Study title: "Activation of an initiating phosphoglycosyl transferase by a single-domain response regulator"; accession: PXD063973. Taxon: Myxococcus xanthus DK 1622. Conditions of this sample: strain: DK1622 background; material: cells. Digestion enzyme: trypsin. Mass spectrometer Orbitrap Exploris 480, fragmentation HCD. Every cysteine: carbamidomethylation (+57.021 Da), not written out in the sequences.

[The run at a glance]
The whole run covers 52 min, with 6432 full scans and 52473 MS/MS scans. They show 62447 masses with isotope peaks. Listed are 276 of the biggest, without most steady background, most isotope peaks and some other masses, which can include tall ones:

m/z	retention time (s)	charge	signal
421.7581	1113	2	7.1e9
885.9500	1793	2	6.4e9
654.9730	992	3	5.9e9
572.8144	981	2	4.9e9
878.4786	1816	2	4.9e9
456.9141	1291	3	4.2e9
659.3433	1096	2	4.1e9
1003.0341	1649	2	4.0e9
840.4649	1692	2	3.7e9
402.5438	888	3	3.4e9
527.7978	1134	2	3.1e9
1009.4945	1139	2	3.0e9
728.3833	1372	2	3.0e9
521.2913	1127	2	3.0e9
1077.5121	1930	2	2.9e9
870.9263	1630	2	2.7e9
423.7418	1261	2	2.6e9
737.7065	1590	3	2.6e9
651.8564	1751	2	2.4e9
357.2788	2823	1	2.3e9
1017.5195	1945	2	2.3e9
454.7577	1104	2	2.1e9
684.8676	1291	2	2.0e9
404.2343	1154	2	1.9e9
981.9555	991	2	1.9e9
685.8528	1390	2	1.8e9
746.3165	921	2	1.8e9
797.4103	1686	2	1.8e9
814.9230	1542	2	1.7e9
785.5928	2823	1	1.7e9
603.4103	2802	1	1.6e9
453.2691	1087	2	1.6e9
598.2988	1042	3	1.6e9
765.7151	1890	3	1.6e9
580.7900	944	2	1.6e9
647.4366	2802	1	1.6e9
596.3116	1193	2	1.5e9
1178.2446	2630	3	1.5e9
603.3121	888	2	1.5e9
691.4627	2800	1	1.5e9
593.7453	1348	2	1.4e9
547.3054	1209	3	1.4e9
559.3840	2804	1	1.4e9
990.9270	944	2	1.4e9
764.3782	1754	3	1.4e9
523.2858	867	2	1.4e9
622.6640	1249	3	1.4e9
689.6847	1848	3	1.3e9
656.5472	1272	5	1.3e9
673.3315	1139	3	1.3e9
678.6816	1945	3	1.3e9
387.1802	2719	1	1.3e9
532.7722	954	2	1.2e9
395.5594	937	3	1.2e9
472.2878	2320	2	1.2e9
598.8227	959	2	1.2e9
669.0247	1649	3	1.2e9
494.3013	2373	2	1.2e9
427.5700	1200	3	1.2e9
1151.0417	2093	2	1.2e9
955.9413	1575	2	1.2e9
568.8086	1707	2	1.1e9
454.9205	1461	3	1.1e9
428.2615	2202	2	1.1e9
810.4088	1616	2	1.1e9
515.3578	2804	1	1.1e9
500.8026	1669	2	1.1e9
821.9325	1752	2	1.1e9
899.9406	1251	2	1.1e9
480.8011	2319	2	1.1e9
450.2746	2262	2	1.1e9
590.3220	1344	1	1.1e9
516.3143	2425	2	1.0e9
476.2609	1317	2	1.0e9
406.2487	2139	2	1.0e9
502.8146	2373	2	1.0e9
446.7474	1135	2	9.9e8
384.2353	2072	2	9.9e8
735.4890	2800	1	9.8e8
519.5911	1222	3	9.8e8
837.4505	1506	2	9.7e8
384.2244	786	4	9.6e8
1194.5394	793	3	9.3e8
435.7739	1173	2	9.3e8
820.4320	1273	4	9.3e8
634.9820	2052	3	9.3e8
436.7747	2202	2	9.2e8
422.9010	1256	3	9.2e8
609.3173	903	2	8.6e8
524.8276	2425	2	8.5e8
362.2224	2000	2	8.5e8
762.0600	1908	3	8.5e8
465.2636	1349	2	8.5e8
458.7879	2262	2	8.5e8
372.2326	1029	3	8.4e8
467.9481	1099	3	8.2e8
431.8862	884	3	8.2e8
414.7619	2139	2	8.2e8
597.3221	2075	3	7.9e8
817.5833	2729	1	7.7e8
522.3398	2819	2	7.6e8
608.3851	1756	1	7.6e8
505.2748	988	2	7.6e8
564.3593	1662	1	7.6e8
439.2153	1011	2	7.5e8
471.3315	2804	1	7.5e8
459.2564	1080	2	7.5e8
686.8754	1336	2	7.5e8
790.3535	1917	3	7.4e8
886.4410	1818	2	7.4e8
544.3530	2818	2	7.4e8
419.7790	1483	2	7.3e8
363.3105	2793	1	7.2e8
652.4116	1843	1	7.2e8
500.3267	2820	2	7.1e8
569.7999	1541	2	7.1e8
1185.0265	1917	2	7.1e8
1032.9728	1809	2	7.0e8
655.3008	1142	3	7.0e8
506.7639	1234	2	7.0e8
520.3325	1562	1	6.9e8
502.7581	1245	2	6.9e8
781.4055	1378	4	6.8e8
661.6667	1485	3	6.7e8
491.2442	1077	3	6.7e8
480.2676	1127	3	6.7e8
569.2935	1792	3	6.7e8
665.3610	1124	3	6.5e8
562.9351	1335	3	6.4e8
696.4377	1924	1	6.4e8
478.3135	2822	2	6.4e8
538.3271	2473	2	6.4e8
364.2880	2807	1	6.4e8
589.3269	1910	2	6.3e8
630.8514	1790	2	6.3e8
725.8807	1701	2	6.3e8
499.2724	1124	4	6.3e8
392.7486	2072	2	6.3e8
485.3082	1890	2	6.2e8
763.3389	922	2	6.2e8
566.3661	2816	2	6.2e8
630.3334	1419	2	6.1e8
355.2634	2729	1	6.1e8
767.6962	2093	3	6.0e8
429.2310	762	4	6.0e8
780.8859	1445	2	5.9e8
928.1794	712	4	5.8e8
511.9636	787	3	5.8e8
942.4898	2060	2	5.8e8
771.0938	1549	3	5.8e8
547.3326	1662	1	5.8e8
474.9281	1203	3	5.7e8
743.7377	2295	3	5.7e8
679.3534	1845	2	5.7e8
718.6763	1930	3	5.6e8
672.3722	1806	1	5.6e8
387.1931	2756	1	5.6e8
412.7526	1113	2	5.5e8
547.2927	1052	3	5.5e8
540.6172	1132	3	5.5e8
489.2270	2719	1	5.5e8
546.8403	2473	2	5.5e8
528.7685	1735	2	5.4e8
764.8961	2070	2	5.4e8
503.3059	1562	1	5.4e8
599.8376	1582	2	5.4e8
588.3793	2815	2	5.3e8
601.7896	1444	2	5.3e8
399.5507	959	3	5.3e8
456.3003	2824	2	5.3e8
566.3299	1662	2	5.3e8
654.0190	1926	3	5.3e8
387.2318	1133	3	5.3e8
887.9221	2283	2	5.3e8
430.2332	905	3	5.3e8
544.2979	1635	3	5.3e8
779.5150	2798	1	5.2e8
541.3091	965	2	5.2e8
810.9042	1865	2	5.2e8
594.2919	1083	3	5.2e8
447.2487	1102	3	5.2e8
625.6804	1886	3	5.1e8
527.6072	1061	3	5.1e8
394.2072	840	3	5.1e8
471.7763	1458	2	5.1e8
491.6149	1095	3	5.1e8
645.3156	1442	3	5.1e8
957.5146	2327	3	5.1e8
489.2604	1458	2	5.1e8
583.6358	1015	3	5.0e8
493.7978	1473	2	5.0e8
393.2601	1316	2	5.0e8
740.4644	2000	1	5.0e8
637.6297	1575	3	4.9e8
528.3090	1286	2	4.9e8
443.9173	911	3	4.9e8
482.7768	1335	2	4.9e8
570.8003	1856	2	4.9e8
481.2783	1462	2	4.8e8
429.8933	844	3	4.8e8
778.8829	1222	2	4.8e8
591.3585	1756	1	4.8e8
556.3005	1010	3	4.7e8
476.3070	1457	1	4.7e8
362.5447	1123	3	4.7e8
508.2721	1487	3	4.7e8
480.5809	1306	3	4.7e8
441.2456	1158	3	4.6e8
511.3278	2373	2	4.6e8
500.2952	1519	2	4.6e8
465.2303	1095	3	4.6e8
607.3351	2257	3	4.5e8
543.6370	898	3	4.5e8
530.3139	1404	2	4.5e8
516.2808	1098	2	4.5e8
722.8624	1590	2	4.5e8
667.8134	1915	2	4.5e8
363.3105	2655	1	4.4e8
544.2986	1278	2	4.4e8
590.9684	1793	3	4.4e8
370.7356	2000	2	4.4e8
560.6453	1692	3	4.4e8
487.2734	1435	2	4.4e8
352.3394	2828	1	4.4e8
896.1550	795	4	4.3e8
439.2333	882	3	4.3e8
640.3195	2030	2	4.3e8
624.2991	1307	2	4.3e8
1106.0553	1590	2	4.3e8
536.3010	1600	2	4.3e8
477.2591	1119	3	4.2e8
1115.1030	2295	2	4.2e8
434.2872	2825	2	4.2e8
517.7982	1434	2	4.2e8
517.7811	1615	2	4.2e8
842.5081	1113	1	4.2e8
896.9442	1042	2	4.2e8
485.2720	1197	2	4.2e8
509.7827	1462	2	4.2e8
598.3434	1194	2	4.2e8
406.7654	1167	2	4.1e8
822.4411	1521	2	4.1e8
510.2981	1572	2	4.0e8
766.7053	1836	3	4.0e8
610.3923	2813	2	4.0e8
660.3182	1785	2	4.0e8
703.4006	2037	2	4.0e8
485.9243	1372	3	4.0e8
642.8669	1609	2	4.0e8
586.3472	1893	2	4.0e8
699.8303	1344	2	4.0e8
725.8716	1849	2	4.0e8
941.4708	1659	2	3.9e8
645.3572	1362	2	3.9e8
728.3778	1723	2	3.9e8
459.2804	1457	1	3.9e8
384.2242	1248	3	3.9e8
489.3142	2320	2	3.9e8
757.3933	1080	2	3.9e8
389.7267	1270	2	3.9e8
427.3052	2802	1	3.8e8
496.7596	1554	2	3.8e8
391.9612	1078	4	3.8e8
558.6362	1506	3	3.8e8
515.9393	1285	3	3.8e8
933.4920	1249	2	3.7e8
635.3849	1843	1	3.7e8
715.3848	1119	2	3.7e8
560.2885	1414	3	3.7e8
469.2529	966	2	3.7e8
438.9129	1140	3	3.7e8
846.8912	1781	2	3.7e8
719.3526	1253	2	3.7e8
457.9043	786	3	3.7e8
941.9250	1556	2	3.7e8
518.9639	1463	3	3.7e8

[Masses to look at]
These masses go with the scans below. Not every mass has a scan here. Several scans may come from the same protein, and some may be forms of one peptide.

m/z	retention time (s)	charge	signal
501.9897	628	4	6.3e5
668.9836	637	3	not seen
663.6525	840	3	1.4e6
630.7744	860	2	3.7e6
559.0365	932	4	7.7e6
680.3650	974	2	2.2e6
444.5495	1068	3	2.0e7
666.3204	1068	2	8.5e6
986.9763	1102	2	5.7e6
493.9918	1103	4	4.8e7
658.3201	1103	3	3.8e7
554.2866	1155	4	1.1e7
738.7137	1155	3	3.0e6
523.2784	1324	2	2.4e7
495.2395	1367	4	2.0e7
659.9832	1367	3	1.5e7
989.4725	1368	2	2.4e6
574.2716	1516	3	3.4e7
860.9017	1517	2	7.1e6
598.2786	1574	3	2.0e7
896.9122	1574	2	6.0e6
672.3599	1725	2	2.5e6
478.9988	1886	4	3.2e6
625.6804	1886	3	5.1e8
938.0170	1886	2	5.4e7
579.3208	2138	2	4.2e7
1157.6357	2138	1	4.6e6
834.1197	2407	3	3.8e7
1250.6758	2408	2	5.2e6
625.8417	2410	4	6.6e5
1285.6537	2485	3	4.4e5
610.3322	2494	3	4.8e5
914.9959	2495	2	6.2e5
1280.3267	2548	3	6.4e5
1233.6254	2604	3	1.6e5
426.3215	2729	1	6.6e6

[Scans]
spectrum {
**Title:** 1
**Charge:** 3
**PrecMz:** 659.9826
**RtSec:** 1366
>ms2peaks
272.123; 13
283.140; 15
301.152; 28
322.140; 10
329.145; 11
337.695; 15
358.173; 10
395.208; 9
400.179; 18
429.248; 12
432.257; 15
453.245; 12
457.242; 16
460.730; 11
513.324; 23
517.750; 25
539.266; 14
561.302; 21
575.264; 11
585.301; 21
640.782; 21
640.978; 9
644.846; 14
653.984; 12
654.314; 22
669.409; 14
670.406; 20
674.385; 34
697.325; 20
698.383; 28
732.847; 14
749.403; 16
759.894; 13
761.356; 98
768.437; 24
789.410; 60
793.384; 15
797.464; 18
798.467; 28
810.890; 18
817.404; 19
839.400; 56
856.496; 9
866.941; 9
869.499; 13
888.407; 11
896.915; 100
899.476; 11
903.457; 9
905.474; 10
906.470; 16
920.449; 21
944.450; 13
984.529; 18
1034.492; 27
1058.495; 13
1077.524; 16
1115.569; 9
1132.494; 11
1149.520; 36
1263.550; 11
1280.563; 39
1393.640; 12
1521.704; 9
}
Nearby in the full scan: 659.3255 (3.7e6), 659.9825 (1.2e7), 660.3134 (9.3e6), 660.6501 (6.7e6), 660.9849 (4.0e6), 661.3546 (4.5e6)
Call: GKDGVGAIMDNMDLEREK
Confidence: near certain
Protein: Elongation factor G 1 (fusA1, Q1D9P5)
Fragment matches: {"896.915": "y16++", "761.356": "y13++", "789.410": "y6", "839.400": "y15++", "1280.563": "y10", "1149.520": "y9", "674.385": "y5", "301.152": "b3", "698.383": "b8", "1034.492": "y8", "517.750": "y8++", "654.314": "p-NH3+++", "585.301": "b7", "920.449": "y7", "640.782": "y10++", "561.302": "y4", "697.325": "y11++", "810.890": "y14++", "457.242": "b5", "283.140": "b3-H2O", "432.257": "y3", "337.695": "y5++", "732.847": "y12++", "272.123": "DGV internal", "1058.495": "b11", "944.450": "b10", "1393.640": "y11", "429.248": "a5", "653.984": "p-H2O+++", "1132.494": "y9-NH3", "888.407": "y16-NH3++", "575.264": "y9++", "460.730": "y7++", "329.145": "DGVG internal", "358.173": "b4", "395.208": "y6++", "1521.704": "y13", "640.978": "y17+++"}
Likely co-fragmented peptide: VAGPQPAGDIVDTEGNVLGTHQGIHR, 4+, precursor 660.34. Ions: b5 453.245, b9 793.384, y8 905.474, b10 906.470

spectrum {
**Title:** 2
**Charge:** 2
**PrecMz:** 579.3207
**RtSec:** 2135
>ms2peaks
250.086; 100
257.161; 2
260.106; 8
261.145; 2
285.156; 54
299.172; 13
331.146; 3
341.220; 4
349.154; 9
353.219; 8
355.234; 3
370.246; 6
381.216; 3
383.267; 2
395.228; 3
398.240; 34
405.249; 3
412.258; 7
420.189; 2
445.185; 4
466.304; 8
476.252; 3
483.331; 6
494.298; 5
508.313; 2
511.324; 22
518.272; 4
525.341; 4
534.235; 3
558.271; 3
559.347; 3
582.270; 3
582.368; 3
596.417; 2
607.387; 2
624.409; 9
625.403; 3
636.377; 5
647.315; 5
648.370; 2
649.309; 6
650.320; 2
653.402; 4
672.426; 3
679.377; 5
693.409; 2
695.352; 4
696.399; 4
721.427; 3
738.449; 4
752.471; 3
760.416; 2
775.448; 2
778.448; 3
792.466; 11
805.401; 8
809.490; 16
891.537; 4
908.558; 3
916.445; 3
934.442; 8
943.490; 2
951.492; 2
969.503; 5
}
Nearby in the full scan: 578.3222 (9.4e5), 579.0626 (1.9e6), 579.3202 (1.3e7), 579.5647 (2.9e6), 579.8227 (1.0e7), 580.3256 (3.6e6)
Call: GVQLLLNAVCA
Confidence: near certain
Protein: Elongation factor G 1 (fusA1, Q1D9P5)
Fragment matches: {"250.086": "y2", "285.156": "b3", "398.240": "b4", "511.324": "b5", "809.490": "b8", "299.172": "LNA internal", "792.466": "b8-NH3", "349.154": "y3", "624.409": "b6", "260.106": "VC internal", "412.258": "LLNA internal", "370.246": "a4", "483.331": "a5", "647.315": "y6", "494.298": "b5-NH3", "738.449": "b7", "891.537": "b9-NH3", "445.185": "NAVC internal", "341.220": "VQL internal", "355.234": "QLL internal", "908.558": "b9", "331.146": "y3-H2O", "721.427": "b7-NH3", "381.216": "b4-NH3", "534.235": "y5", "257.161": "a3", "596.417": "a6", "607.387": "b6-NH3", "420.189": "y4"}

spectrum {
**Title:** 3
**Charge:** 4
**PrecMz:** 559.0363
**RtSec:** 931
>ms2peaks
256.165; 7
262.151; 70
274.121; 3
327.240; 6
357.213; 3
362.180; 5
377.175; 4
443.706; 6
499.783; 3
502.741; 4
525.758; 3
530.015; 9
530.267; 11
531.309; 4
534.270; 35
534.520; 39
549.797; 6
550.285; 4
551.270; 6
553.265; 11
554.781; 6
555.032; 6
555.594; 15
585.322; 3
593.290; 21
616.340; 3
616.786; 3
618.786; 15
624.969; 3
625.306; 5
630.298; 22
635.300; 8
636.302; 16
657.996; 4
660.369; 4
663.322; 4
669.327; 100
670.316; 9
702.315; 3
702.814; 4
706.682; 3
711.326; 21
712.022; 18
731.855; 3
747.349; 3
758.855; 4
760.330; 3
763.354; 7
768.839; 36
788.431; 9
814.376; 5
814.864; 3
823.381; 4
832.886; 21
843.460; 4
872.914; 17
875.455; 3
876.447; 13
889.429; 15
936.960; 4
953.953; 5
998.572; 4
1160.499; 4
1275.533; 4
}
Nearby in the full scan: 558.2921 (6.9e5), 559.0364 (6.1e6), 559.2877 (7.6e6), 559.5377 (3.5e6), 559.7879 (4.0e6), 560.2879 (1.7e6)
Call: none found

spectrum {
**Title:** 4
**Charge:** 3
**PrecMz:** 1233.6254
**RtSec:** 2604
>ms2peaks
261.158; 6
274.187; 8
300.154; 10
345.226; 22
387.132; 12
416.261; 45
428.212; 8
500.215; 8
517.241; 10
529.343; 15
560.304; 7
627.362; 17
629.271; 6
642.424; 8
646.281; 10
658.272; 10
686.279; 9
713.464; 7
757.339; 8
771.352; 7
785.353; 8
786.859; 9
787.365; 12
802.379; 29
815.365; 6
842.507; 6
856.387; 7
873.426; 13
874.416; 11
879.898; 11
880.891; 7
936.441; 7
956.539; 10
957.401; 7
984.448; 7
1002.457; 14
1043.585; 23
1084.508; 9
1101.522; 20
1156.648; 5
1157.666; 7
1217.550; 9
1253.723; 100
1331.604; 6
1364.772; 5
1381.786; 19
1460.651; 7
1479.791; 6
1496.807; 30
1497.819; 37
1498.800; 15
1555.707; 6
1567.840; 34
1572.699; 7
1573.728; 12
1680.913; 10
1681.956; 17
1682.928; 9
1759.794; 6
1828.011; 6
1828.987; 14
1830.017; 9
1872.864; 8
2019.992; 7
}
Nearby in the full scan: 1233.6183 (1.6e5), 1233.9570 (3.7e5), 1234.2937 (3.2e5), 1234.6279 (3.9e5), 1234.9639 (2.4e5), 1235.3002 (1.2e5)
Call: QQM(ox)IEGVAEVDDQLGELFLADQPISNEALIAAVR
Confidence: near certain
Protein: Elongation factor G 1 (fusA1, Q1D9P5)
Fragment matches: {"1253.723": "y12", "416.261": "y4", "1497.819": "y14 13C", "1567.840": "y15", "1496.807": "y14", "802.379": "b7", "1043.585": "y10", "345.226": "y3", "1101.522": "b10", "1381.786": "y13", "627.362": "y12++", "529.343": "y5", "1498.800": "y28++", "1002.457": "b9", "873.426": "b8", "387.132": "b3-NH3", "646.281": "b5", "1680.913": "y16", "956.539": "y9", "300.154": "IEG internal", "517.241": "b4", "1084.508": "b10-NH3", "686.279": "b6-NH3", "500.215": "b4-NH3", "785.353": "b7-NH3", "642.424": "y6", "428.212": "QLGE internal", "274.187": "y2", "713.464": "y7", "1572.699": "b14", "856.387": "b8-NH3", "984.448": "b9-H2O", "261.158": "LF internal", "629.271": "b5-NH3", "842.507": "y8", "1555.707": "b14-NH3", "1828.011": "y17", "1331.604": "b12", "1479.791": "y14-NH3", "1156.648": "y11", "1364.772": "y13-NH3"}

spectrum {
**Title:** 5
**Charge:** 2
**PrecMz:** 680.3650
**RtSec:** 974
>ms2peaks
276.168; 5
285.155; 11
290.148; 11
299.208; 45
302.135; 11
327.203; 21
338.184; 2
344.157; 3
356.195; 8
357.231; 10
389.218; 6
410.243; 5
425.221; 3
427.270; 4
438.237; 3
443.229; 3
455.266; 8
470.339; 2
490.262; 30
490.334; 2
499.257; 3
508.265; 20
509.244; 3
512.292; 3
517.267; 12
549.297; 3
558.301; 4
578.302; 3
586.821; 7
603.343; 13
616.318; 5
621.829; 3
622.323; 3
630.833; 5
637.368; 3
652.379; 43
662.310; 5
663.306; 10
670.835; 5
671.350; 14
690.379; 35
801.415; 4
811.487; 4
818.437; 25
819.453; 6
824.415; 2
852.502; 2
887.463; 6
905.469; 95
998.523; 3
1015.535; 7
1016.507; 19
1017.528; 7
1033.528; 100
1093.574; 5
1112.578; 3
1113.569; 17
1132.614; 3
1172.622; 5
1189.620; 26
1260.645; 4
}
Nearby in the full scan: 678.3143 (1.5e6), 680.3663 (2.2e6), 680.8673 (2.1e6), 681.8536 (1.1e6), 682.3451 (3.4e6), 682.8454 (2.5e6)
Call: VAGVQSQSITVDR
Confidence: near certain
Protein: Elongation factor G 1 (fusA1, Q1D9P5)
Fragment matches: {"1033.528": "y9", "905.469": "y8", "299.208": "a4", "690.379": "y6", "490.262": "y4", "1189.620": "y11", "818.437": "y7", "327.203": "b4", "508.265": "y9-H2O++", "1016.507": "y9-NH3", "603.343": "y5", "517.267": "y9++", "285.155": "GVQ internal", "290.148": "y2", "356.195": "AGVQ internal", "455.266": "b5", "389.218": "y3", "887.463": "y8-H2O", "630.833": "y12++", "427.270": "a5", "1260.645": "y12", "801.415": "y7-NH3", "438.237": "b5-NH3", "344.157": "QSQ internal", "622.323": "y12-NH3++", "443.229": "VQSQ internal", "621.829": "y12-H2O++"}

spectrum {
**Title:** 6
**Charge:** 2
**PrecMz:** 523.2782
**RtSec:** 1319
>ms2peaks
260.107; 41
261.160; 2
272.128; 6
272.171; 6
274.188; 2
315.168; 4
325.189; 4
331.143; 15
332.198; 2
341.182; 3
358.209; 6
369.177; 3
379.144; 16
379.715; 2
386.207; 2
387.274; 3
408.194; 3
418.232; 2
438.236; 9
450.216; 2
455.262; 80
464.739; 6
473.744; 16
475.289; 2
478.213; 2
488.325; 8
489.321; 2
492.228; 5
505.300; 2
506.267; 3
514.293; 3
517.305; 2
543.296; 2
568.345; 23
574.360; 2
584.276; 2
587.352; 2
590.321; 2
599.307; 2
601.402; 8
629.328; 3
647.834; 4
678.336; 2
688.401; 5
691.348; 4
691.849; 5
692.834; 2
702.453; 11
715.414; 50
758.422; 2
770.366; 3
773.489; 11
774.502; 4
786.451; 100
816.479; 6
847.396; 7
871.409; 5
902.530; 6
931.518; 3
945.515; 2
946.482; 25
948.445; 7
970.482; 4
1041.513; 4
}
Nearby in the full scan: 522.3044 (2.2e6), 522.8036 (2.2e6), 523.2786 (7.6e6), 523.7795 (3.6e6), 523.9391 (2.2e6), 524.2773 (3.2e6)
Call: VCAFLPNPK
Confidence: near certain
Protein: Elongation factor G 1 (fusA1, Q1D9P5)
Fragment matches: {"786.451": "y7", "455.262": "y4", "715.414": "y6", "260.107": "b2", "946.482": "y8", "568.345": "y5", "473.744": "y8++", "379.144": "CAF internal", "331.143": "b3", "438.236": "y4-NH3", "358.209": "y3", "492.228": "CAFL internal", "325.189": "LPN internal", "341.182": "y3-NH3", "332.198": "AFL internal", "261.160": "FL internal", "478.213": "b4", "450.216": "a4"}

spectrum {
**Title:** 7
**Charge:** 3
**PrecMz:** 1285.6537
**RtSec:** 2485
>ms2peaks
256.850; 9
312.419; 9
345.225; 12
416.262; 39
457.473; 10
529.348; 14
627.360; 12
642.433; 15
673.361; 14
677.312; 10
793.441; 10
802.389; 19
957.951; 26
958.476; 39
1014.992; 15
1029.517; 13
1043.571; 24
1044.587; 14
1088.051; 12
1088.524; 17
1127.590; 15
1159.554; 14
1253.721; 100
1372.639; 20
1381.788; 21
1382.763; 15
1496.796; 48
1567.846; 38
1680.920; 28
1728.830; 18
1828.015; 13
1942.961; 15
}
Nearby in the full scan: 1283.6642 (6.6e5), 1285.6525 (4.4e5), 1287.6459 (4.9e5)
Relative to scan 4, the neutral mass is about 156.08 Da heavier. Recurring here: that scan's y10, y12, y12++, y13, y14, y15, y16 and y17. Shifted by that mass: that scan's b7 to 958.476 (b8 here), b8 to 1029.517 (b9 here).
Call: RQQM(ox)IEGVAEVDDQLGELFLADQPISNEALIAAVR
Confidence: near certain
Protein: Elongation factor G 1 (fusA1, Q1D9P5)
Fragment matches: {"1253.721": "y12", "1496.796": "y14", "416.262": "y4", "958.476": "b8", "1567.846": "y15", "1680.920": "y16", "957.951": "b17++", "1043.571": "y10", "1381.788": "y13", "1372.639": "b12", "802.389": "b6", "1728.830": "b15", "642.433": "y6", "529.348": "y5", "1029.517": "b9", "1828.015": "y17", "345.225": "y3", "627.360": "y12++"}

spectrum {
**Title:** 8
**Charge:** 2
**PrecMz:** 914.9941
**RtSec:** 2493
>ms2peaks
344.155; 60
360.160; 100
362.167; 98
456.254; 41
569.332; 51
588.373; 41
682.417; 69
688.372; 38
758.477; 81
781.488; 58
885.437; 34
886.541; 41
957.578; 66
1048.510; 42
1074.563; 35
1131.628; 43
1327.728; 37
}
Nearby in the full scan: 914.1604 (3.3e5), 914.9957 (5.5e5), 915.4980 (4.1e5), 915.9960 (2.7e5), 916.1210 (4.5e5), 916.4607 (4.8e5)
Call: VLDGAILVLCSVAGVQSQ
Confidence: very likely
Protein: Elongation factor G 1 (fusA1, Q1D9P5)
Fragment matches: {"362.167": "y3", "682.417": "b7", "344.155": "y3-H2O", "781.488": "b8", "569.332": "b6", "1048.510": "y10", "456.254": "b5", "688.372": "y7"}

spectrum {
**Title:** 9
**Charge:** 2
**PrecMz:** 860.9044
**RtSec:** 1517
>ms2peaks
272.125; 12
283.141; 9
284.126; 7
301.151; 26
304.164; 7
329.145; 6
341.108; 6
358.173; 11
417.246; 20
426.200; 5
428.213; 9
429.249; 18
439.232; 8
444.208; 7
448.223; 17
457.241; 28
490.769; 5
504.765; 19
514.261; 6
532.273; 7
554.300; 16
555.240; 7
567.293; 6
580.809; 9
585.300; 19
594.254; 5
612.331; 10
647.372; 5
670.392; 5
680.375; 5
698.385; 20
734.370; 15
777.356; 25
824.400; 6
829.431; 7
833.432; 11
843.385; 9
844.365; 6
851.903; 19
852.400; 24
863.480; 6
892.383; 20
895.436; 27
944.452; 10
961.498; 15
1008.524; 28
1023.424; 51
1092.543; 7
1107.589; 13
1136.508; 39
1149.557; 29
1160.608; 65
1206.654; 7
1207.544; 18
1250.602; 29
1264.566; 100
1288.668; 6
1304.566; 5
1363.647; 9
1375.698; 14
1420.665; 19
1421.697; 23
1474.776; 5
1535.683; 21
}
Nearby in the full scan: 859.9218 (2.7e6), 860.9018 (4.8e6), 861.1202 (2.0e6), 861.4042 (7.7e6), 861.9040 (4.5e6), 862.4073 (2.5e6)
Relative to scan 1, the neutral mass is about 257.13 Da lighter. Shared peaks include that scan's b3, b4, b5, b7, b8 and b10. Shifted by that mass: that scan's y4 to 304.164 (y2 here), y5 to 417.246 (y3 here), y6 to 532.273 (y4 here), y8 to 777.356 (y6 here), y9 to 892.383 (y7 here).
Call: GKDGVGAIMDNMDLER
Confidence: near certain
Protein: Elongation factor G 1 (fusA1, Q1D9P5)
Fragment matches: {"1264.566": "y11", "1023.424": "y8", "1136.508": "y9", "457.241": "b5", "301.151": "b3", "777.356": "y6", "852.400": "p-H2O++ 13C", "1535.683": "y14", "892.383": "y7", "417.246": "y3", "698.385": "b8", "585.300": "b7", "1420.665": "y13", "851.903": "p-H2O++", "1207.544": "y10", "429.249": "a5", "272.125": "DGV internal", "358.173": "b4", "944.452": "b10", "283.141": "b3-H2O", "1363.647": "y12", "439.232": "b5-H2O", "829.431": "b9", "284.126": "b3-NH3", "532.273": "y4", "304.164": "y2", "329.145": "DGVG internal", "514.261": "b6", "567.293": "b7-H2O", "670.392": "a8", "1304.566": "b13", "680.375": "b8-H2O"}

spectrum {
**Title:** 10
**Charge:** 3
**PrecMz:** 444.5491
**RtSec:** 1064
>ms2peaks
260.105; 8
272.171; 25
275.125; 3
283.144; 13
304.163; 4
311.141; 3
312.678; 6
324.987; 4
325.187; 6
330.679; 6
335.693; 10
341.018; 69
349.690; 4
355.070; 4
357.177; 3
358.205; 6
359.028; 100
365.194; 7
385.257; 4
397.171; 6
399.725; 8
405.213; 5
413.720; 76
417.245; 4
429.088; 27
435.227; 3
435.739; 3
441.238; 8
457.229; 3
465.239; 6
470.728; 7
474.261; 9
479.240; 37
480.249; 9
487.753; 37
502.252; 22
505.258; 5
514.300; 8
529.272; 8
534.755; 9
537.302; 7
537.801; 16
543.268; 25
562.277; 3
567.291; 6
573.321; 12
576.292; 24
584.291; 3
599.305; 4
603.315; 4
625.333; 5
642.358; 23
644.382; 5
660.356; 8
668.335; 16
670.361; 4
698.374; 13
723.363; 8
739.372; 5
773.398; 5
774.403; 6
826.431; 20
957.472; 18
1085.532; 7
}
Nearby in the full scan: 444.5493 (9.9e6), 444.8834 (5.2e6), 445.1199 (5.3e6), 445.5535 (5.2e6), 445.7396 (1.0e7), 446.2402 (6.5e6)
Call: LNHHPVQMQMP
Confidence: near certain
Protein: Elongation factor G 1 (fusA1, Q1D9P5)
Fragment matches: {"413.720": "b7++", "479.240": "b8++", "543.268": "b9++", "502.252": "b4", "826.431": "b7", "957.472": "b8", "698.374": "b6", "474.261": "a4", "534.755": "b9-NH3++", "1085.532": "b9", "470.728": "b8-NH3++", "365.194": "b3", "325.187": "PVQ internal", "349.690": "b6++", "599.305": "b5"}

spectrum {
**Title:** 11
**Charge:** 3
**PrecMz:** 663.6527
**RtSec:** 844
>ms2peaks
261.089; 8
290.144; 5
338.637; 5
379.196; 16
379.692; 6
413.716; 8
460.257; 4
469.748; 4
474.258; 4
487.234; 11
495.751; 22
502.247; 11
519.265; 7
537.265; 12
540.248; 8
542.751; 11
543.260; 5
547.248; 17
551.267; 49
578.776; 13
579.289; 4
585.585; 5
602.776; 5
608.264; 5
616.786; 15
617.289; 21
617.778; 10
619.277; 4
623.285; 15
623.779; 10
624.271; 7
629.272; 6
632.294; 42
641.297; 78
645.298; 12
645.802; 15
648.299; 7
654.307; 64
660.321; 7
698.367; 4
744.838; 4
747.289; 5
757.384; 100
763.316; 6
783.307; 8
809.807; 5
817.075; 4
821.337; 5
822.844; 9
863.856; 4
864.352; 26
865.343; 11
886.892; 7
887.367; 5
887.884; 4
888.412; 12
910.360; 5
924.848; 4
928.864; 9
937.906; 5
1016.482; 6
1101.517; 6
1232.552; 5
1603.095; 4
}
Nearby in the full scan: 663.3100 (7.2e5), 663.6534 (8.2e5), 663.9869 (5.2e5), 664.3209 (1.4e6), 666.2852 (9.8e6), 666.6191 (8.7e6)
Compared with scan 10, the neutral mass is about 657.31 Da heavier. The peaks in common include that scan's b4, b6 and b7++.
Call: LNHHPVQM(ox)QMPIGAEDR
Confidence: near certain
Protein: Elongation factor G 1 (fusA1, Q1D9P5)
Fragment matches: {"757.384": "y7", "551.267": "b9++", "617.289": "b10++ 13C", "547.248": "y5", "379.196": "y7++", "616.786": "b10++", "888.412": "y8", "542.751": "b9-NH3++", "487.234": "b8++", "502.247": "b4", "413.716": "b7++", "660.321": "y6", "1016.482": "y9", "1101.517": "b9", "290.144": "y2", "1232.552": "b10", "608.264": "b10-NH3++", "698.367": "b6", "474.258": "a4"}

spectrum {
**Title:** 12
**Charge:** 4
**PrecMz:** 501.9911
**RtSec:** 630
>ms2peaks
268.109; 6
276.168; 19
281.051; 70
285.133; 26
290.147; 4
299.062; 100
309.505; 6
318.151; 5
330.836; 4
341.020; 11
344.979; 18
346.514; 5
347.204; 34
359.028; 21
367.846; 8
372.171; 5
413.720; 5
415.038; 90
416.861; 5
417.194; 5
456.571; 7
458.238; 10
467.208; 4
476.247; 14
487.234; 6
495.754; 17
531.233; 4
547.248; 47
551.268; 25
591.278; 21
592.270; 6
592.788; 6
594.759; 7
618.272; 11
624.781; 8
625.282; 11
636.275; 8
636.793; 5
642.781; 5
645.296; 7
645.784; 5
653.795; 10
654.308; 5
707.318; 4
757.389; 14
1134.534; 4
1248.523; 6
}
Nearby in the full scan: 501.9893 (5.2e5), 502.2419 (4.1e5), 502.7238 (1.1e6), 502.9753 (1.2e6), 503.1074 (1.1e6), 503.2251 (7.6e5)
Against scan 11, this peptide measures about 16.00 Da heavier. The peaks in common include that scan's b7++, b8++, b9++, y2, y5 and y7. Shifted by that mass, divided by the ion's charge: that scan's b10++ to 624.781.
Call: LNHHPVQM(ox)QM(ox)PIGAEDR
Confidence: very likely
Protein: Elongation factor G 1 (fusA1, Q1D9P5)
Fragment matches: {"547.248": "y5", "551.268": "b9++", "757.389": "y7", "625.282": "b10++ 13C", "367.846": "b9+++", "624.781": "b10++", "645.296": "y11-H2O++", "487.234": "b8++", "417.194": "b10+++ 13C", "413.720": "b7++", "416.861": "b10+++", "645.784": "y11-NH3++", "290.147": "y2"}
Likely co-fragmented peptide: FHSYTAQTHDTQDEATR, 4+, precursor 502.72. Ions: y2 276.168, b2 285.133, y3 347.204, y4 476.247, y5 591.278, b5 636.275, b6 707.318

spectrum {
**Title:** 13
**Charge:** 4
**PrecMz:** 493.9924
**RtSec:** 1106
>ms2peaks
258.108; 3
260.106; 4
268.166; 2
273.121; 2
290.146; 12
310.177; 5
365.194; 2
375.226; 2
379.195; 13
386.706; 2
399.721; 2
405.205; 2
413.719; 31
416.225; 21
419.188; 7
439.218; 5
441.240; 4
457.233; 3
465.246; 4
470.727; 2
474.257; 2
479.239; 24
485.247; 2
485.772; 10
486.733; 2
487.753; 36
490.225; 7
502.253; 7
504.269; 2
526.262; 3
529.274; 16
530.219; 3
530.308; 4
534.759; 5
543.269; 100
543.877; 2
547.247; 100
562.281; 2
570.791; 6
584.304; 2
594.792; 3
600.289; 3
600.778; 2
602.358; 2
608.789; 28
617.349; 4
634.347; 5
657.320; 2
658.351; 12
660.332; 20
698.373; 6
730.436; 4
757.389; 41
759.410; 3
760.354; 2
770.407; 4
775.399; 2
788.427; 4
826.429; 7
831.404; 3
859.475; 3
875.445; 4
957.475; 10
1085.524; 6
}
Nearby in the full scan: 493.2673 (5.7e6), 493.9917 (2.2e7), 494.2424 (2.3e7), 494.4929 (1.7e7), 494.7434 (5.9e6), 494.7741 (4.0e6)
Compared with scan 11, this peptide measures about 16.00 Da lighter. Shared peaks include that scan's b4, b6, b7++, y2, y5, y6, y7 and y7++. Shifted by that mass, divided by the ion's charge: scan 11's b8++ to 479.239, b9 to 1085.524, b9++ to 543.269, b10++ to 608.789.
Call: LNHHPVQMQMPIGAEDR
Confidence: near certain
Protein: Elongation factor G 1 (fusA1, Q1D9P5)
Fragment matches: {"543.269": "b9++", "547.247": "y5", "757.389": "y7", "413.719": "b7++", "608.789": "b10++", "479.239": "b8++", "660.332": "y6", "379.195": "y7++", "290.146": "y2", "957.475": "b8", "502.253": "b4", "490.225": "y4", "826.429": "b7", "419.188": "y3", "1085.524": "b9", "698.373": "b6", "534.759": "b9-NH3++", "260.106": "QM internal", "258.108": "GAE internal", "600.289": "b16+++", "530.219": "y5-NH3", "657.320": "b11++", "365.194": "b3", "273.121": "y2-NH3", "268.166": "PIG internal", "470.727": "b8-NH3++", "474.257": "a4", "405.205": "b7-NH3++"}

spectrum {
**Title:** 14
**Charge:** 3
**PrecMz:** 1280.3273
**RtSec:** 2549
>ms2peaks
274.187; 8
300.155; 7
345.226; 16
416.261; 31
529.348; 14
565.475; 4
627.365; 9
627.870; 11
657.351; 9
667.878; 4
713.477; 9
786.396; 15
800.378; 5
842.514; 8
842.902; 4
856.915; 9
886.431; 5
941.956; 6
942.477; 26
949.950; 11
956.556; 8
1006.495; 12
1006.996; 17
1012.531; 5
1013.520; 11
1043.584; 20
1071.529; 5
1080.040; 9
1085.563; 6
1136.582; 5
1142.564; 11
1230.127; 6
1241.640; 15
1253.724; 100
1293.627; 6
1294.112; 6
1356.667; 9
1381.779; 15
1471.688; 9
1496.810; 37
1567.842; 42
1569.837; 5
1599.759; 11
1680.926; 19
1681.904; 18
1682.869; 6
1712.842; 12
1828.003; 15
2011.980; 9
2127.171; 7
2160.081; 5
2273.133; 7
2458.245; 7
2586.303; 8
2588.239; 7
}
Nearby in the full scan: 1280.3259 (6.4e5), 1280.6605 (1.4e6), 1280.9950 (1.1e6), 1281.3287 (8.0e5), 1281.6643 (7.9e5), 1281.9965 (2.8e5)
Compared with scan 7, the neutral mass is about 15.98 Da lighter. Recurring here: that scan's y10, y12, y12++, y13, y14, y15, y16 and y17. Shifted by that mass: scan 7's b6 to 786.396, b8 to 942.477, b9 to 1013.520, b12 to 1356.667, b15 to 1712.842.
Call: RQQMIEGVAEVDDQLGELFLADQPISNEALIAAVR
Confidence: near certain
Protein: Elongation factor G 1 (fusA1, Q1D9P5)
Fragment matches: {"1253.724": "y12", "1567.842": "y15", "1496.810": "y14", "416.261": "y4", "942.477": "b8", "1043.584": "y10", "1680.926": "y16", "1006.996": "b18++ 13C", "345.226": "y3", "786.396": "b6", "1381.779": "y13", "1241.640": "b11", "1828.003": "y17", "529.348": "y5", "1006.495": "b18++", "1712.842": "b15", "1013.520": "b9", "949.950": "b17++", "1599.759": "b14", "627.870": "y12++ 13C", "1142.564": "b10", "713.477": "y7", "1080.040": "b19++", "1356.667": "b12", "657.351": "b5", "856.915": "b15++", "627.365": "y12++", "1471.688": "b13", "2011.980": "b18", "956.556": "y9", "842.514": "y8", "274.187": "y2", "2127.171": "y20", "300.155": "IEG internal", "1293.627": "b23++", "1136.582": "b20++", "1071.529": "b19-NH3++", "800.378": "b14++"}

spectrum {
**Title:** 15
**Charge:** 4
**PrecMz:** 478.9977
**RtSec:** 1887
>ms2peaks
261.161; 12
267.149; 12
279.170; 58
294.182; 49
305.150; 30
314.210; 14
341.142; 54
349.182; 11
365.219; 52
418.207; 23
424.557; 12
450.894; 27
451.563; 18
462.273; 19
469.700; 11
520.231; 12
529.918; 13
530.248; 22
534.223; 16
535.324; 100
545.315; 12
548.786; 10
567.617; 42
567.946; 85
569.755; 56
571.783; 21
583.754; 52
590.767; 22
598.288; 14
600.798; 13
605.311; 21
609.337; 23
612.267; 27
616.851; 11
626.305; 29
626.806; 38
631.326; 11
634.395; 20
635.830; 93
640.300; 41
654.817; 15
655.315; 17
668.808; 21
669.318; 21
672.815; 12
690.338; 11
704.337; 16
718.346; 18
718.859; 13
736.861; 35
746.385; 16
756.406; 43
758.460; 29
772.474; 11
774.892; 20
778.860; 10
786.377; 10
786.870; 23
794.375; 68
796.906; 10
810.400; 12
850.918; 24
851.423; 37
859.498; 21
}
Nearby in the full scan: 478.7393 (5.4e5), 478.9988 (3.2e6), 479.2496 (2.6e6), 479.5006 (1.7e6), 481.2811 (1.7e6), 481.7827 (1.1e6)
Call: VILDSDPEKPFVGLAFK, carrying a calcium ion in place of two protons (+37.947 Da) at an undetermined site
Confidence: very likely
Protein: Elongation factor G 1 (fusA1, Q1D9P5)
Fragment matches: {"535.324": "y5", "567.946": "y15+++ 13C", "794.375": "y14++", "365.219": "y3", "294.182": "y2", "567.617": "y15+++", "640.300": "b11++", "851.423": "y15++ 13C", "736.861": "y13++", "850.918": "y15++", "530.248": "y14+++ 13C", "605.311": "y16+++", "774.892": "b14++", "634.395": "y6", "718.346": "b13++", "529.918": "y14+++", "810.400": "b15++", "616.851": "y11++"}

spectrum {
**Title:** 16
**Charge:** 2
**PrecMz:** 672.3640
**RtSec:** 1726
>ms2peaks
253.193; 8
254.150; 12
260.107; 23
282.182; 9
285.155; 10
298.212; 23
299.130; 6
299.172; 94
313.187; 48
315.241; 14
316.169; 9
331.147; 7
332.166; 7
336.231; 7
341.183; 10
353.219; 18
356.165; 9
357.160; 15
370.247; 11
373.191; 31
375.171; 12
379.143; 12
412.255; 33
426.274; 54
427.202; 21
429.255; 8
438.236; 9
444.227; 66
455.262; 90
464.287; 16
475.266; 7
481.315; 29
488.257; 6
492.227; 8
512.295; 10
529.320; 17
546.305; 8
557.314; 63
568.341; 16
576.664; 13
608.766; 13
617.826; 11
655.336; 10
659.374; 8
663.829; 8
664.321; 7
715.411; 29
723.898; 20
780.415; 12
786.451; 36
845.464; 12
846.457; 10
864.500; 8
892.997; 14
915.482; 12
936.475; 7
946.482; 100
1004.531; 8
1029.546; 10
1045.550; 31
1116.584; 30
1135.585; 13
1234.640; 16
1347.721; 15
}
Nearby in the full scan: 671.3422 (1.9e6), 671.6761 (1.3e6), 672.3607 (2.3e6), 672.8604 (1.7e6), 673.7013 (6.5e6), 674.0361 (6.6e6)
Against scan 6, the neutral mass is about 298.17 Da heavier. The peaks in common include that scan's y4, y5, y6, y7 and y8.
Call: LNAVCAFLPNPK
Confidence: near certain
Protein: Elongation factor G 1 (fusA1, Q1D9P5)
Fragment matches: {"946.482": "y8", "299.172": "b3", "455.262": "y4", "786.451": "y7", "1045.550": "y9", "1116.584": "y10", "715.411": "y6", "568.341": "y5", "379.143": "CAF internal", "285.155": "NAV internal", "341.183": "y3-NH3", "438.236": "y4-NH3", "492.227": "CAFL internal"}

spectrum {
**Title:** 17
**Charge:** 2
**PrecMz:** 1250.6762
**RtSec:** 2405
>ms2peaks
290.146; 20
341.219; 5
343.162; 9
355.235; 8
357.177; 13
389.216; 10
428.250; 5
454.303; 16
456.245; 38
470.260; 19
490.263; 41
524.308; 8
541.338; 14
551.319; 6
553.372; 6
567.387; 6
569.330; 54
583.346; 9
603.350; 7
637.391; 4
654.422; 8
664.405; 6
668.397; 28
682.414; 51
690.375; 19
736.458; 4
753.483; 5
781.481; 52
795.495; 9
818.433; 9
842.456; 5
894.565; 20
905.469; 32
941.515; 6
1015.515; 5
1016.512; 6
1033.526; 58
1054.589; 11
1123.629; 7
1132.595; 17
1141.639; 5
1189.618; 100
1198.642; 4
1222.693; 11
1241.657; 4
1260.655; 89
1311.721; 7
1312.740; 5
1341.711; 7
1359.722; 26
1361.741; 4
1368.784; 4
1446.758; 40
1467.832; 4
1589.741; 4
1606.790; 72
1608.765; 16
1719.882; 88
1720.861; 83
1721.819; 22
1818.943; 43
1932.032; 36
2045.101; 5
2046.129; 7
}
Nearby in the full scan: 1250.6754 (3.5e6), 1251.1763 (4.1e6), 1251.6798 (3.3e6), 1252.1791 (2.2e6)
Compared with scan 8, this peptide measures about 671.36 Da heavier. Shared peaks include scan 8's b5, b6, b7 and b8. Shifted by that mass: that scan's y3 to 1033.526 (y9 here), y7 to 1359.722 (y13 here), y10 to 1719.882 (y16 here).
Call: VLDGAILVLCSVAGVQSQSITVDR
Confidence: near certain
Protein: Elongation factor G 1 (fusA1, Q1D9P5)
Fragment matches: {"1189.618": "y11", "1260.655": "y12", "1719.882": "y16", "1606.790": "y15", "1033.526": "y9", "569.330": "b6", "781.481": "b8", "682.414": "b7", "1818.943": "y17", "490.263": "y4", "1446.758": "y14", "456.245": "b5", "1932.032": "y18", "905.469": "y8", "1359.722": "y13", "290.146": "y2", "894.565": "b9", "690.375": "y6", "1132.595": "y10", "541.338": "a6", "357.177": "LDGA internal", "1054.589": "b10", "1222.693": "b12-H2O", "389.216": "y3", "818.433": "y7", "355.235": "GAIL internal", "654.422": "a7", "603.350": "y5", "1123.629": "b11-H2O", "1341.711": "y13-H2O", "1311.721": "b13", "664.405": "b7-H2O", "1016.512": "y9-NH3", "551.319": "b6-H2O", "1141.639": "b11", "753.483": "a8", "2045.101": "y19", "1015.515": "y9-H2O", "428.250": "a5", "1467.832": "b15", "1589.741": "y15-NH3", "1241.657": "p-H2O++"}

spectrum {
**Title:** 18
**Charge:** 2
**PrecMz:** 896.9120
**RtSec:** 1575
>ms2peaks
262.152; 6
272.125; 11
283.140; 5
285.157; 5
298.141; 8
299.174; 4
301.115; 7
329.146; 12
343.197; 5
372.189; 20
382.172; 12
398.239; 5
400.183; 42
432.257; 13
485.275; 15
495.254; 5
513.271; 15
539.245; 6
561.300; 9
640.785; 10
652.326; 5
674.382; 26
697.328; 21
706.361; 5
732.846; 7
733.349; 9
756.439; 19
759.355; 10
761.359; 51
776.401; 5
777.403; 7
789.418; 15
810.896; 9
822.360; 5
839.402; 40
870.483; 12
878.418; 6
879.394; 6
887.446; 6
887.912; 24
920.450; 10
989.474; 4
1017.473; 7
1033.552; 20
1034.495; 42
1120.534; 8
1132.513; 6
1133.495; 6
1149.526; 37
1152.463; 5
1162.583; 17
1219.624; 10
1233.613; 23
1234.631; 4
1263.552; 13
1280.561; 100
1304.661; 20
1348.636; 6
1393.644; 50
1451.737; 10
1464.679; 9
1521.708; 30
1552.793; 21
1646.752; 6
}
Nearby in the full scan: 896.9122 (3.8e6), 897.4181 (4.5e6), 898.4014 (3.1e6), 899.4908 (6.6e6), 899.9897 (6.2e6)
Against scan 1, the neutral mass is about 185.12 Da lighter. Shared peaks include that scan's y10++, y11, y11++, y12++, y13, y13++, y14++ and y15++. Moved by the same mass: scan 1's b5 to 272.125 (b3 here), b7 to 400.183 (b5 here), b8 to 513.271 (b6 here).
Call: DGVGAIMDNMDLEREK
Confidence: near certain
Protein: Elongation factor G 1 (fusA1, Q1D9P5)
Fragment matches: {"1280.561": "y10", "761.359": "y13++", "1393.644": "y11", "400.183": "b5", "1034.495": "y8", "839.402": "y15++", "1149.526": "y9", "1521.708": "y13", "674.382": "y5", "887.912": "p-H2O++", "697.328": "y11++", "372.189": "a5", "485.275": "a6", "513.271": "b6", "789.418": "y6", "432.257": "y3", "329.146": "b4", "382.172": "b5-H2O", "272.125": "b3", "920.450": "y7", "640.785": "y10++", "561.300": "y4", "810.896": "y14++", "1464.679": "y12", "733.349": "y12++ 13C", "1017.473": "y8-NH3", "732.846": "y12++", "285.157": "GVGA internal", "495.254": "b6-H2O"}

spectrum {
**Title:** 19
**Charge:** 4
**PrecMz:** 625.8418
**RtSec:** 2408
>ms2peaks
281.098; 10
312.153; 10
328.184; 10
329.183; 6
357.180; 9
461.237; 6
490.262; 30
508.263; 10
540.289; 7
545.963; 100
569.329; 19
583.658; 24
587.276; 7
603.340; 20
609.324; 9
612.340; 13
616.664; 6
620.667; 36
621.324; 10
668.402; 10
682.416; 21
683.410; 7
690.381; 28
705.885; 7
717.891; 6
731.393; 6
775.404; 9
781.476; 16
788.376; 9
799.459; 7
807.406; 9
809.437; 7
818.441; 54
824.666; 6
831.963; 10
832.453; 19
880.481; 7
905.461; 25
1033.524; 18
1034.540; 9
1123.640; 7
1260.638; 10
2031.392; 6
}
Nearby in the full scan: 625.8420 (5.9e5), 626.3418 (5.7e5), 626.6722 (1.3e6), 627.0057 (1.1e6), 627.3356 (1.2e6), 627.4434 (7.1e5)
Same neutral mass as scan 17, in a different charge state and at about the same time. The peaks in common include that scan's b8, y4, y5, y6, y7, y8, y9 and y12.
Call: VLDGAILVLCSVAGVQSQSITVDR
Confidence: very likely
Protein: Elongation factor G 1 (fusA1, Q1D9P5)
Fragment matches: {"818.441": "y7", "490.262": "y4", "690.381": "y6", "905.461": "y8", "682.416": "b7", "603.340": "y5", "569.329": "b6", "1033.524": "y9", "781.476": "b8", "1260.638": "y12", "508.263": "y9-H2O++", "328.184": "b3", "1123.640": "b11-H2O", "329.183": "QSI internal"}

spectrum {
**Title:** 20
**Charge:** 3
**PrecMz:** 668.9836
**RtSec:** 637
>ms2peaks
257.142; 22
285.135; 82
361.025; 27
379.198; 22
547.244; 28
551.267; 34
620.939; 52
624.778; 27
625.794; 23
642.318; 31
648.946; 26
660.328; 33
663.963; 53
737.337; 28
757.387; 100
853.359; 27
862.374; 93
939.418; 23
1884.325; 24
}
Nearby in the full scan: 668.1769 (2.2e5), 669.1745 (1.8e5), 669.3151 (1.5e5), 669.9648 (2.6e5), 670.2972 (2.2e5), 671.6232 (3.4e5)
The same neutral mass as scan 12, in a different charge state and at about the same time. Recurring here: scan 12's b9++, b10++, y5 and y7.
Call: LNHHPVQM(ox)QM(ox)PIGAEDR
Confidence: very likely
Protein: Elongation factor G 1 (fusA1, Q1D9P5)
Fragment matches: {"757.387": "y7", "551.267": "b9++", "660.328": "y6", "642.318": "y6-H2O", "547.244": "y5", "624.778": "b10++", "379.198": "y7++"}

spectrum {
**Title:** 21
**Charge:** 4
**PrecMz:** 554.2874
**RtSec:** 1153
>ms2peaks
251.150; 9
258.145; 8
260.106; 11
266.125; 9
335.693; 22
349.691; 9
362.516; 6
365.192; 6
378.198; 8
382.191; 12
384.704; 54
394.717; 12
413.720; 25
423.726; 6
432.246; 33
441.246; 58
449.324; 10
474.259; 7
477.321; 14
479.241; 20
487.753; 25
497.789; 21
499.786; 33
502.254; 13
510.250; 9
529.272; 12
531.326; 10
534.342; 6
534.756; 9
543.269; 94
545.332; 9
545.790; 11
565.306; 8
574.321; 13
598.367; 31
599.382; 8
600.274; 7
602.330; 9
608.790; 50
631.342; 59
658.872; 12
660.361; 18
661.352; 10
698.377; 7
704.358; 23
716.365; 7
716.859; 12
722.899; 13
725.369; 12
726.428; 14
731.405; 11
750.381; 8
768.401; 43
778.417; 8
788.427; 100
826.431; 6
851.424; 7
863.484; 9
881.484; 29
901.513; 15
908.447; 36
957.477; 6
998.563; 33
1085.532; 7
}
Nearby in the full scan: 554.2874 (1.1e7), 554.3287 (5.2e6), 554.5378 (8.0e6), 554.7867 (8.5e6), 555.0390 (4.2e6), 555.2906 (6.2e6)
Against scan 13, this peptide measures about 241.18 Da heavier. Shared peaks include scan 13's b6, b7, b7++, b8, b8++, b9, b9++ and b10++. Shifted by that mass: scan 13's y2 to 531.326 (y4 here), y3 to 660.361 (y5 here), y4 to 731.405 (y6 here), y5 to 788.427 (y7 here), y6 to 901.513 (y8 here).
Call: LNHHPVQMQMPIGAEDRLK
Confidence: near certain
Protein: Elongation factor G 1 (fusA1, Q1D9P5)
Fragment matches: {"788.427": "y7", "543.269": "b9++", "608.790": "b10++", "499.786": "y9++", "998.563": "y9", "413.720": "b7++", "479.241": "b8++", "660.361": "y5", "901.513": "y8", "502.254": "b4", "394.717": "y7++", "731.405": "y6", "260.106": "QM internal", "531.326": "y4", "349.691": "b6++", "534.756": "b9-NH3++", "565.306": "y10++", "1085.532": "b9", "698.377": "b6", "474.259": "a4", "365.192": "b3", "826.431": "b7", "362.516": "b9+++", "957.477": "b8"}

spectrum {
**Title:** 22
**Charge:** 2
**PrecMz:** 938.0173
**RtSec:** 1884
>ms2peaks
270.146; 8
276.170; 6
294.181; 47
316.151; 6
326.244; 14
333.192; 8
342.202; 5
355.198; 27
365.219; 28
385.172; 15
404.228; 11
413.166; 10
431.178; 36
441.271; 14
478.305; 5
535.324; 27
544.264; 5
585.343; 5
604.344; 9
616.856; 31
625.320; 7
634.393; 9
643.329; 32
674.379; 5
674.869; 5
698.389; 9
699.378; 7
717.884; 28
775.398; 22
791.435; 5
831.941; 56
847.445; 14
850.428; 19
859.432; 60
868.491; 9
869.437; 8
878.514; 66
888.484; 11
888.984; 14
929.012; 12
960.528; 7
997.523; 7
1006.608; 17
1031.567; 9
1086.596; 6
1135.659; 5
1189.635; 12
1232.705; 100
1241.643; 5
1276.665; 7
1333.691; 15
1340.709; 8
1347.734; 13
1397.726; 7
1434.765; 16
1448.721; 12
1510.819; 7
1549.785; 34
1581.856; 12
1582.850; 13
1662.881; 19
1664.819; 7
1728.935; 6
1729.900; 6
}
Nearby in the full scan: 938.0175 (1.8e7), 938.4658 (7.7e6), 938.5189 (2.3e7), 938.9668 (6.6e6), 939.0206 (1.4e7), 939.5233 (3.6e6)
Against scan 15, this peptide measures about 37.94 Da lighter. Shared peaks include scan 15's y2, y3, y5, y6 and y11++. Moved by the same mass, divided by the ion's charge: scan 15's b15++ to 791.435, y13++ to 717.884, y14++ to 775.398, y15++ to 831.941.
Call: VILDSDPEKPFVGLAFK
Confidence: near certain
Protein: Elongation factor G 1 (fusA1, Q1D9P5)
Fragment matches: {"1232.705": "y11", "878.514": "y8", "831.941": "y15++", "294.181": "y2", "431.178": "LDSD internal", "1549.785": "y14", "643.329": "b6", "616.856": "y11++", "717.884": "y13++", "365.219": "y3", "535.324": "y5", "355.198": "PEK internal", "775.398": "y14++", "1662.881": "y15", "1006.608": "y9", "1434.765": "y13", "326.244": "b3", "441.271": "b4", "888.984": "y16++ 13C", "1347.734": "y12", "1582.850": "b15 13C", "929.012": "p-H2O++", "1581.856": "b15", "888.484": "y16++", "634.393": "y6", "698.389": "PEKPFV internal", "1340.709": "b12", "625.320": "b6-H2O", "997.523": "b9", "1397.726": "b13", "1510.819": "b14", "316.151": "LDS internal", "1728.935": "b16", "276.170": "y2-H2O", "478.305": "y4", "1135.659": "y10", "585.343": "PFVGLA internal", "791.435": "b15++", "342.202": "ILD internal", "1241.643": "b11"}

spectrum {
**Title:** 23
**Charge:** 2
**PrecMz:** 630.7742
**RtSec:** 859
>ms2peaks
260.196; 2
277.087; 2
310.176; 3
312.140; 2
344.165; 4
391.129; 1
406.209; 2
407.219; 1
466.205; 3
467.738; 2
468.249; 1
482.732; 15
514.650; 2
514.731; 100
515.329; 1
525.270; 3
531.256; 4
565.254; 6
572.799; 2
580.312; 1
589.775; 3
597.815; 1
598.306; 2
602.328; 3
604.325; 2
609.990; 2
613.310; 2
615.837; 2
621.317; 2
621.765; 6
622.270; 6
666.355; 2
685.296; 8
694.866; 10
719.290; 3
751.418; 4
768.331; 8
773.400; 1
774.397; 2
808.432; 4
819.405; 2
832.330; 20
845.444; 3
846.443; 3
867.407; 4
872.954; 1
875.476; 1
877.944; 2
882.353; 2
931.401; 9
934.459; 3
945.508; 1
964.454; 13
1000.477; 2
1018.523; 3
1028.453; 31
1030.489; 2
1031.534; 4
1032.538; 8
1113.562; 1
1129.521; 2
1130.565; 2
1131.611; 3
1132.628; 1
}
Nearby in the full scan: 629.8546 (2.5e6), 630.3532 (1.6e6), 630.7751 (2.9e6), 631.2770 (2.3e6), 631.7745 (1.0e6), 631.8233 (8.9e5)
Call: MTPVM(ox)CGSAYK
Confidence: near certain
Protein: Elongation factor G 1 (fusA1, Q1D9P5)
Fragment matches: {"514.731": "y9++", "1028.453": "y9", "832.330": "y7", "482.732": "y9-CH4SO++", "964.454": "y9-CH4SO", "931.401": "y8", "768.331": "y7-CH4SO", "685.296": "y6", "622.270": "p-H2O++ 13C", "621.765": "p-H2O++", "565.254": "y10++", "867.407": "y8-CH4SO", "344.165": "PVM(ox) internal", "310.176": "y2", "525.270": "y5", "466.205": "y8++", "312.140": "b3-H2O", "468.249": "y4"}

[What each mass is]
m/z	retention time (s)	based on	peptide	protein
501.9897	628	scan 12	LNHHPVQM(ox)QM(ox)PIGAEDR	fusA1
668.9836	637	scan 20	LNHHPVQM(ox)QM(ox)PIGAEDR	fusA1
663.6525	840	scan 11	LNHHPVQM(ox)QMPIGAEDR	fusA1
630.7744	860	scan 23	MTPVM(ox)CGSAYK	fusA1
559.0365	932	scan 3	unassigned	-
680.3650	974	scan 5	VAGVQSQSITVDR	fusA1
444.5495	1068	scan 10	LNHHPVQMQMP	fusA1
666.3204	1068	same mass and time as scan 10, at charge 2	LNHHPVQMQMP	fusA1
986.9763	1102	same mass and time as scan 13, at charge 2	LNHHPVQMQMPIGAEDR	fusA1
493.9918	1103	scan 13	LNHHPVQMQMPIGAEDR	fusA1
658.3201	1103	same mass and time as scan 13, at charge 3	LNHHPVQMQMPIGAEDR	fusA1
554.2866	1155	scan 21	LNHHPVQMQMPIGAEDRLK	fusA1
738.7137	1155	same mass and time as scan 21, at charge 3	LNHHPVQMQMPIGAEDRLK	fusA1
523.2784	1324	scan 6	VCAFLPNPK	fusA1
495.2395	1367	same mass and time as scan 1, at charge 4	GKDGVGAIMDNMDLEREK	fusA1
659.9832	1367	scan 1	GKDGVGAIMDNMDLEREK	fusA1
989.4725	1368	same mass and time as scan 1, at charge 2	GKDGVGAIMDNMDLEREK	fusA1
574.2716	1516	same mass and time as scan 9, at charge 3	GKDGVGAIMDNMDLER	fusA1
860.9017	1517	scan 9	GKDGVGAIMDNMDLER	fusA1
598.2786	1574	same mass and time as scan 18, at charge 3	DGVGAIMDNMDLEREK	fusA1
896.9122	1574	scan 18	DGVGAIMDNMDLEREK	fusA1
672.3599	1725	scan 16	LNAVCAFLPNPK	fusA1
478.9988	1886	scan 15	VILDSDPEKPFVGLAFK plus a calcium ion in place of two protons (+37.947 Da), site not determined	fusA1
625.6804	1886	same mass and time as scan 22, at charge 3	VILDSDPEKPFVGLAFK	fusA1
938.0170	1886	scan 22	VILDSDPEKPFVGLAFK	fusA1
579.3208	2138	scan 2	GVQLLLNAVCA	fusA1
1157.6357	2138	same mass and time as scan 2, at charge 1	GVQLLLNAVCA	fusA1
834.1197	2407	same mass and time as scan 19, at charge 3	VLDGAILVLCSVAGVQSQSITVDR	fusA1
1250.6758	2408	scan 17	VLDGAILVLCSVAGVQSQSITVDR	fusA1
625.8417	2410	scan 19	VLDGAILVLCSVAGVQSQSITVDR	fusA1
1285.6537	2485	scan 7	RQQM(ox)IEGVAEVDDQLGELFLADQPISNEALIAAVR	fusA1
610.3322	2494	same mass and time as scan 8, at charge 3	VLDGAILVLCSVAGVQSQ	fusA1
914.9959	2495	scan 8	VLDGAILVLCSVAGVQSQ	fusA1
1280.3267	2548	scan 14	RQQMIEGVAEVDDQLGELFLADQPISNEALIAAVR	fusA1
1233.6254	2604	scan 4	QQM(ox)IEGVAEVDDQLGELFLADQPISNEALIAAVR	fusA1
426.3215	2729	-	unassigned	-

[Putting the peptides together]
- Scans 1, 2, 4, 5, 6, 7, 8, 9, 10, 11, 12, 13, 14, 15, 16, 17, 18, 19, 20, 21, 22 and 23: 16 peptides of Elongation factor G 1 (fusA1, Q1D9P5). These scans cover residues 45-62, 101-124, 158-176, 214-248, 256-266, 269-285 and 301-317 of its 704 residues.